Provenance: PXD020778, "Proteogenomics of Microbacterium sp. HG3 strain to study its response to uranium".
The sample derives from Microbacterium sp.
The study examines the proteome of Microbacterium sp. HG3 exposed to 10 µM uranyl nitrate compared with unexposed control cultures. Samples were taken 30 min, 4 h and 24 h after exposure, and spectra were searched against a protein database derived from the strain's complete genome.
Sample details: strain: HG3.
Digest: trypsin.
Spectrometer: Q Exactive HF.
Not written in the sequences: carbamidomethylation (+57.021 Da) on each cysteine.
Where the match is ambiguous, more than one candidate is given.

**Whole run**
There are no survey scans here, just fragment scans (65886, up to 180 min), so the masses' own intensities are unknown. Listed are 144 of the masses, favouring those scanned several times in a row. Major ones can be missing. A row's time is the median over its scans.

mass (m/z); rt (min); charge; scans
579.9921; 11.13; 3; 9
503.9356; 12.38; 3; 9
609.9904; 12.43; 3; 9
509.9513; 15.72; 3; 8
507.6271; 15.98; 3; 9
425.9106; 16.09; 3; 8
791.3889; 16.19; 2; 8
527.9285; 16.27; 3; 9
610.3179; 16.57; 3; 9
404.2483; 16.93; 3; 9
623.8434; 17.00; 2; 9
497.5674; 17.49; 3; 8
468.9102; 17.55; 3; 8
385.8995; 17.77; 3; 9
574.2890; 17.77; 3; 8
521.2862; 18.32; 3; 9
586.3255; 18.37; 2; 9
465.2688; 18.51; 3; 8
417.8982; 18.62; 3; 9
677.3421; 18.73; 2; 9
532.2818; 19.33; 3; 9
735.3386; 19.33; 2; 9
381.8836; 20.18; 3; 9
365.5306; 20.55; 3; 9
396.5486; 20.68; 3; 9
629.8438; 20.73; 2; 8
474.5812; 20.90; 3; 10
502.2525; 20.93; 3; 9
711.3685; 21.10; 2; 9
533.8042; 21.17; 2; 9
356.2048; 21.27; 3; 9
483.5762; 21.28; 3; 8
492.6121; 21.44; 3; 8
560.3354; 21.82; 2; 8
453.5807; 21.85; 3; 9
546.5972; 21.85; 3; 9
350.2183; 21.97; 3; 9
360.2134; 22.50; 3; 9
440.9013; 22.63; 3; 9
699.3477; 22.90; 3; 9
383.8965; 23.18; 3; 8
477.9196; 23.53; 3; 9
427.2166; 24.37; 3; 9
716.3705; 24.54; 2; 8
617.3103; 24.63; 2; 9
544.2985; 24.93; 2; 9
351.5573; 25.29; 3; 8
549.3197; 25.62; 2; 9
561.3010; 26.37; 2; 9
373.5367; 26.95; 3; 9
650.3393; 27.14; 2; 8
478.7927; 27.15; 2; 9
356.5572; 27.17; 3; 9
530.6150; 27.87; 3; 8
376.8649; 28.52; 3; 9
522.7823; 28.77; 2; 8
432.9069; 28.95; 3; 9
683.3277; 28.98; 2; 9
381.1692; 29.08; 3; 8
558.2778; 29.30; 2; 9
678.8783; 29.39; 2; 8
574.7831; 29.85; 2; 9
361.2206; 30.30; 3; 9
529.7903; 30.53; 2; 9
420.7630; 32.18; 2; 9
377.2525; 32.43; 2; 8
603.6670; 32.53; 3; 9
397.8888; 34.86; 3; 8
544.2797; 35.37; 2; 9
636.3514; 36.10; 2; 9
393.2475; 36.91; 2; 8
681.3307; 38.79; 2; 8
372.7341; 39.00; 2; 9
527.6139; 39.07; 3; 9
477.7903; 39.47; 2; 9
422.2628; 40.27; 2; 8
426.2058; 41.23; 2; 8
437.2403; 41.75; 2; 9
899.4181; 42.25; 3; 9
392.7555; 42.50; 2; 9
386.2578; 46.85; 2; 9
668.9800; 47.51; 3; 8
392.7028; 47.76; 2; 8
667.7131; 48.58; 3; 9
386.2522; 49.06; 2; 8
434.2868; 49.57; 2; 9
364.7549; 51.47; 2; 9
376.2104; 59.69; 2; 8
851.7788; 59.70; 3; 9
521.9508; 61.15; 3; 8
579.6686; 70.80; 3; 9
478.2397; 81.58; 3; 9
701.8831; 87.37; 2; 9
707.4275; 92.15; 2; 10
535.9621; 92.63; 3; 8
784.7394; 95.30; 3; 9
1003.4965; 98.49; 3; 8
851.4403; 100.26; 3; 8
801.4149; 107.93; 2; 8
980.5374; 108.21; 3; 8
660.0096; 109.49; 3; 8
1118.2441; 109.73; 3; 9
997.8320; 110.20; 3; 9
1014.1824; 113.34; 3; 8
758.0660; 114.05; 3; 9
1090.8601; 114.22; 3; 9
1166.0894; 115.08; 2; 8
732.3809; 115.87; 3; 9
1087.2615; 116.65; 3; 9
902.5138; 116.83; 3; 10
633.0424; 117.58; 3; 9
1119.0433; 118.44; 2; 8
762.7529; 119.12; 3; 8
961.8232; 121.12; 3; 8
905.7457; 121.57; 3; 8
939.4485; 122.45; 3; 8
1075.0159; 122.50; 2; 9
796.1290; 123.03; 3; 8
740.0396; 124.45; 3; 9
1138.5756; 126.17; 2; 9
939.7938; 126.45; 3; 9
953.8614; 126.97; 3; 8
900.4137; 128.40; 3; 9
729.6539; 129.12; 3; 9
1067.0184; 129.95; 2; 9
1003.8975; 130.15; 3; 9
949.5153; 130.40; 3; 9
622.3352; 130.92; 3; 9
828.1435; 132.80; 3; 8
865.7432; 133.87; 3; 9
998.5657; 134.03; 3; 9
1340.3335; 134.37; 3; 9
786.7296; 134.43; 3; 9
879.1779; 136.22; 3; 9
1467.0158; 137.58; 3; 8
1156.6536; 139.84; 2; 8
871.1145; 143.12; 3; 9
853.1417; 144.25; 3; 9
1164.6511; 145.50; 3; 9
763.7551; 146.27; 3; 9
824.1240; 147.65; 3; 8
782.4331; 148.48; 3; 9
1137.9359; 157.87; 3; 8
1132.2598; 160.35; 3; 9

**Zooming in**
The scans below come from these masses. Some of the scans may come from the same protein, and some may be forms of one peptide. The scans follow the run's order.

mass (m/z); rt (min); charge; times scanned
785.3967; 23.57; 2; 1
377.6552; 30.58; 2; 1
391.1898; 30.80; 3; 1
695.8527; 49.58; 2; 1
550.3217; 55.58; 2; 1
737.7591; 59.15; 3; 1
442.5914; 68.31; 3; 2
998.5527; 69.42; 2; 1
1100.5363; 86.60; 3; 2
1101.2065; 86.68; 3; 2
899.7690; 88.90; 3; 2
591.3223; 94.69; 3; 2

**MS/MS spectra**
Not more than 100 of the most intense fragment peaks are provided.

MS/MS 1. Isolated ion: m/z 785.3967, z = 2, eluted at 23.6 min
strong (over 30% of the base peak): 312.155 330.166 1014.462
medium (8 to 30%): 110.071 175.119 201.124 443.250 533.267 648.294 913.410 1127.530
Fragment ions:
m/z 175.119: y1
m/z 533.267: y5
m/z 648.294: y6
m/z 913.410: y8
m/z 1014.462: y9
m/z 201.124: b2
m/z 330.166: b3
m/z 443.250: b4
m/z 312.155: b3-H2O
m/z 110.071: H immonium
Putative peptide: LSELLTQHDAASER (secure, 99%)

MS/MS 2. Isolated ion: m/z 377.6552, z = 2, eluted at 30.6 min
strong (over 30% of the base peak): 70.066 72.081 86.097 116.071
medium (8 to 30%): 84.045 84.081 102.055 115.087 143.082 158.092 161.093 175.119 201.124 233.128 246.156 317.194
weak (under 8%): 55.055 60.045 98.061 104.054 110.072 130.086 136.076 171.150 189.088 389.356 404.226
Fragment ions: none made
Putative peptide: no peptide assigned

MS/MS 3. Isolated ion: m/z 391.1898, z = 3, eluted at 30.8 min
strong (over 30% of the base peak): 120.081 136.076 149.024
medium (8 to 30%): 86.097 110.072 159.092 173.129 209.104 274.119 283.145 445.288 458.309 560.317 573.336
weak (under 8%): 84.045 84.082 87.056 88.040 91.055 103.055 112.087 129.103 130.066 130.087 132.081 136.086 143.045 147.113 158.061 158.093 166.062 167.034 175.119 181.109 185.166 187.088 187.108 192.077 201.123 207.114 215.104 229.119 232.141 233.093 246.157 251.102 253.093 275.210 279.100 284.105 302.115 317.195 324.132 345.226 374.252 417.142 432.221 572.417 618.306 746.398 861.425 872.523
Fragment ions:
m/z 147.113: y1
m/z 374.252: y3
m/z 445.288: y4
m/z 560.317: y5
m/z 746.398: y6
m/z 861.425: y7
m/z 129.103: y1-H2O
m/z 130.087: y1-NH3
m/z 283.145: a2
m/z 251.102: int(YD-CO)
m/z 274.119: int(DW-CO)
m/z 279.100: int(YD)
m/z 302.115: int(DW)
m/z 417.142: int(DWD)
m/z 84.082: K-NH3 immonium
m/z 88.040: D immonium
m/z 112.087: R-NH3 immonium
m/z 120.081: F immonium
m/z 136.076: Y immonium
m/z 159.092: W immonium
Putative peptide: FYDWDAARK (secure, 99%)

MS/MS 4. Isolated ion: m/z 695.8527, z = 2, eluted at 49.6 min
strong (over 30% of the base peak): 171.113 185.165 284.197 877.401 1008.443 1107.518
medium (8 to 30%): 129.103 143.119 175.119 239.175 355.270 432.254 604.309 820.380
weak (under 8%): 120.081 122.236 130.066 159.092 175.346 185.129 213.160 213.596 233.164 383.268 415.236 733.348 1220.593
Fragment ions:
m/z 175.119: y1
m/z 432.254: y4
m/z 604.309: y6
m/z 733.348: y7
m/z 820.380: y8
m/z 877.401: y9
m/z 1008.443: y10
m/z 1107.518: y11
m/z 1220.593: y12
m/z 171.113: b2
m/z 284.197: b3
m/z 383.268: b4
m/z 143.119: a2
m/z 355.270: a4
m/z 185.129: int(AL)
m/z 185.165: int(LV-CO)
m/z 213.160: int(LV)
m/z 415.236: int(ALVM)
Putative peptide: VALVMGSEGDGLSR (secure, 99%)

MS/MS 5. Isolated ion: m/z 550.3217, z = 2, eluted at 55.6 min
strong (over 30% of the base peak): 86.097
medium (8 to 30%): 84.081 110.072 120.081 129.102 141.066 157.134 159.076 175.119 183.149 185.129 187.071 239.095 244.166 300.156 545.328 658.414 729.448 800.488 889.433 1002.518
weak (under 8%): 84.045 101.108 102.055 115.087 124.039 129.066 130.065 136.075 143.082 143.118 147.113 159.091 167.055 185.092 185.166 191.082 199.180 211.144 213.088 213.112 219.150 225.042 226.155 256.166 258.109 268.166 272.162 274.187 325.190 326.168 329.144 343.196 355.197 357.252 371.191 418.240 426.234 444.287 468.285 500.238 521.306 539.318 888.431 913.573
Fragment ions:
m/z 147.113: y1
m/z 244.166: y2
m/z 357.252: y3
m/z 545.328: y5
m/z 658.414: y6
m/z 729.448: y7
m/z 800.488: y8
m/z 913.573: y9
m/z 187.071: b2
m/z 300.156: b3
m/z 371.191: b4
m/z 129.102: y1-H2O
m/z 226.155: y2-H2O
m/z 159.076: a2
m/z 272.162: a3
m/z 343.196: a4
m/z 115.087: int(AA-CO)
m/z 143.082: int(AA)
m/z 157.134: int(IA-CO)
m/z 183.149: int(LP-CO)
m/z 185.129: int(IA)
m/z 211.144: int(LP)
m/z 256.166: int(IAA)
m/z 84.045: E-H2O immonium
m/z 84.081: K-NH3 immonium
m/z 86.097: L/I immonium
m/z 101.108: K immonium
m/z 102.055: E immonium
Putative peptide: GEIAALTSLPK (secure, 99%)

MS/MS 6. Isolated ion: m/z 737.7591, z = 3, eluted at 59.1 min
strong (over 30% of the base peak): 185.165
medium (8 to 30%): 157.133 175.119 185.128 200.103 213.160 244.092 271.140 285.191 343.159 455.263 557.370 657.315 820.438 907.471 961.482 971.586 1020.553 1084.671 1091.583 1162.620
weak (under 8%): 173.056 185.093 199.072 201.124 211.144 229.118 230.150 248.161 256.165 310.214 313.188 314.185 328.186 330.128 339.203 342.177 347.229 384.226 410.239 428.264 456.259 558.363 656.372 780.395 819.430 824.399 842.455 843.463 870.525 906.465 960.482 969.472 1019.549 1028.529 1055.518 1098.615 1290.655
Fragment ions:
m/z 248.161: y2
m/z 347.229: y3
m/z 557.370: y5
m/z 971.586: y9
m/z 1084.671: y10
m/z 213.160: b2
m/z 328.186: b3
m/z 230.150: y2-H2O
m/z 819.430: b16-NH3²⁺
m/z 185.165: a2
m/z 244.092: int(DGA)
m/z 310.214: int(PIV)
m/z 330.128: int(VDD)
m/z 343.159: int(DGAV)
Putative peptide: VIDGAVDDLTKITGQKPIVTK (probable, 90%)
Further peaks fit a co-eluting peptide: AGAIAALSPIM(ox)SEVK, charge 2, m/z 737.41; its peaks: b3 200.103, b4 313.188, b5 384.226, b6 455.263, y8 906.465, y9 1019.549

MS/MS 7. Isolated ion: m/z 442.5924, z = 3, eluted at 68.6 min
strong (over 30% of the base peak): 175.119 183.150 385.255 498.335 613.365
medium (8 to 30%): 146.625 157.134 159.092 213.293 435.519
Fragment ions:
m/z 175.119: y1
m/z 385.255: y3
m/z 498.335: y4
m/z 613.365: y5
Putative peptide: LSNAAAALDLPLR with an M+1 precursor (probable, 90%)

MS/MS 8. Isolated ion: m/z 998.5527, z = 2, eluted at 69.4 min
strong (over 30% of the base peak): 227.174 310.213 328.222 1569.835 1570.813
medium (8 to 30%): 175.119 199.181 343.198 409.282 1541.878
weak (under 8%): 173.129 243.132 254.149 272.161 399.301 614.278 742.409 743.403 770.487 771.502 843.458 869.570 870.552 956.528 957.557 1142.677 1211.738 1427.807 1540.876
Fragment ions:
m/z 175.119: y1
m/z 742.409: y6
m/z 843.458: y7
m/z 956.528: y8
m/z 1569.835: y14
m/z 227.174: b2
m/z 328.222: b3
m/z 310.213: b3-H2O
m/z 409.282: b4-H2O
m/z 199.181: a2
m/z 243.132: int(EL)
m/z 614.278: int(PTDDGK)
Putative peptide: LLTVPTDDGKLTPELIDR (probable, 90%)

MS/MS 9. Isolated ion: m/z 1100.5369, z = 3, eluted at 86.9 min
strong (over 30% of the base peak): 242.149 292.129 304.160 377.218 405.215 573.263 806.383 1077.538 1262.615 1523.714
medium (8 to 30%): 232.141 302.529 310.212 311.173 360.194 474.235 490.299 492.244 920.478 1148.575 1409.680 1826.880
Fragment ions:
m/z 232.141: y2
m/z 806.383: y8
m/z 1077.538: y11
m/z 1148.575: y12
m/z 1262.615: y13
m/z 1409.680: y14
m/z 1523.714: y15
m/z 1826.880: y18
m/z 242.149: b3
m/z 405.215: b4
m/z 377.218: a4
m/z 292.129: int(GAY)
Putative peptide: LGAYLSPGTTVM(ox)HEGFVNFNAGTLGASMVEGR (probable, 90%)

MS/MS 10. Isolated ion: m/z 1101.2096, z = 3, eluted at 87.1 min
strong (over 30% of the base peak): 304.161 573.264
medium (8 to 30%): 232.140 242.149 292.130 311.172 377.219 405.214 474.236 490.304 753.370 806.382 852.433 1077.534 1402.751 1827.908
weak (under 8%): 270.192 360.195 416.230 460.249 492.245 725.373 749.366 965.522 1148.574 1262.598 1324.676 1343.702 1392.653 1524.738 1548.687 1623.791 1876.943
Fragment ions:
m/z 232.140: y2
m/z 460.249: y4
m/z 749.366: y7
m/z 806.382: y8
m/z 1077.534: y11
m/z 1148.574: y12
m/z 242.149: b3
m/z 405.214: b4
m/z 1392.653: y14-NH3
m/z 377.219: a4
m/z 292.130: int(GAY)
Putative peptide: LGAYLSPGTTVM(ox)HEGFVNFNAGTLGASMVEGR with an M+2 precursor (favoured, 75%); LGAYLSPGTTVM(ox)HEGFVN(deam)FNAGTLGASMVEGR with an M+1 precursor (outside chance, 10%); other (outside chance, 15%)
Deamidation and a 13C precursor both add about 1 Da.

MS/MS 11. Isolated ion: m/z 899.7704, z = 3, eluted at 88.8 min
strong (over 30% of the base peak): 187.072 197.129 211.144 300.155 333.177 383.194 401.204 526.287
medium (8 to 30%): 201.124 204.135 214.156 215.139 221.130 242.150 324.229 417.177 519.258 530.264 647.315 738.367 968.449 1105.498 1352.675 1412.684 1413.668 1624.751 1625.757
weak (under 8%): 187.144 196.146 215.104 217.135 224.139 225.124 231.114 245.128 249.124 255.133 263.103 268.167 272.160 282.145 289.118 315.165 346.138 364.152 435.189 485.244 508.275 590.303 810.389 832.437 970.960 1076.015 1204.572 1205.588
Fragment ions:
m/z 333.177: y3
m/z 519.258: y4
m/z 647.315: y6
m/z 810.389: y7
m/z 968.449: y9
m/z 1105.498: y10
m/z 1204.572: y11
m/z 1412.684: y13
m/z 1624.751: y15
m/z 187.072: b2
m/z 300.155: b3
m/z 401.204: b4
m/z 315.165: y3-H2O
m/z 282.145: b3-H2O
m/z 383.194: b4-H2O
m/z 530.264: b5-H2O
m/z 738.367: b14-H2O²⁺
m/z 272.160: a3
m/z 187.144: int(LT-CO)
m/z 197.129: int(LT-H2O)
m/z 201.124: int(LS)
m/z 211.144: int(PL)
m/z 215.139: int(LT)
m/z 217.135: int(FP-CO)
m/z 221.130: int(TF-CO)
m/z 231.114: int(TF-H2O)
m/z 245.128: int(FP)
m/z 249.124: int(TF)
m/z 324.229: int(PLL)
m/z 526.287: int(PLLSD)
m/z 1625.757: y15+i
Putative peptide: DALTFPLLSDPDHAVHSAYGAWGEK (secure, 99%)

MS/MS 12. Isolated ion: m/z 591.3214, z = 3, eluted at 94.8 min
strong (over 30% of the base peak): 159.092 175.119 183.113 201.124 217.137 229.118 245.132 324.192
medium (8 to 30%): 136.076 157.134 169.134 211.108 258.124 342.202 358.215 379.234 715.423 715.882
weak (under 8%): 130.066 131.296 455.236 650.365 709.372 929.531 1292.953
Fragment ions:
m/z 175.119: y1
m/z 715.423: y6
m/z 358.215: y6²⁺
m/z 650.365: y11²⁺
m/z 715.882: y12²⁺
m/z 229.118: b2
m/z 342.202: b3
m/z 211.108: b2-H2O
m/z 324.192: b3-H2O
m/z 455.236: b4-H2O
m/z 201.124: a2
m/z 217.137: int(LM-CO)
m/z 245.132: int(LM)
m/z 258.124: int(AW)
m/z 159.092: W immonium
Putative peptide: EVLMLAWVDAEALRR (probable, 90%)

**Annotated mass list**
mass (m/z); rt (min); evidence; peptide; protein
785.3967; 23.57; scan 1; LSELLTQHDAASER; -
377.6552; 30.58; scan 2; unlabelled; -
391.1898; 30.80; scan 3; FYDWDAARK; Low specificity L-threonine aldolase (A0AAD3ZZA6)
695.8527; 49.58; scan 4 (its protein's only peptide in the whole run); VALVMGSEGDGLSR; RNA methyltransferase (A0AAD3ZZV1) (rests on one peptide)
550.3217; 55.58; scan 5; GEIAALTSLPK; -
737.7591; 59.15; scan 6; VIDGAVDDLTKITGQKPIVTK; -
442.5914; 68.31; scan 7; LSNAAAALDLPLR with an M+1 precursor; Low specificity L-threonine aldolase (A0AAD3ZZA6)
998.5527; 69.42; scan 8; LLTVPTDDGKLTPELIDR; Low specificity L-threonine aldolase (A0AAD3ZZA6)
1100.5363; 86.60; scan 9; LGAYLSPGTTVM(ox)HEGFVNFNAGTLGASMVEGR; dapD
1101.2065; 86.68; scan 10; LGAYLSPGTTVM(ox)HEGFVNFNAGTLGASMVEGR with an M+2 precursor (uncertain); dapD
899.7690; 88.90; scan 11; DALTFPLLSDPDHAVHSAYGAWGEK; -
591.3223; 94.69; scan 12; EVLMLAWVDAEALRR; hisI

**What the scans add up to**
- Scans 3, 7 and 8: 3 peptides of Low specificity L-threonine aldolase (F6W70_02630, A0AAD3ZZA6, Microbacterium maritypicum). These scans cover residues 110-127, 181-193 and 319-327 of its 355 residues.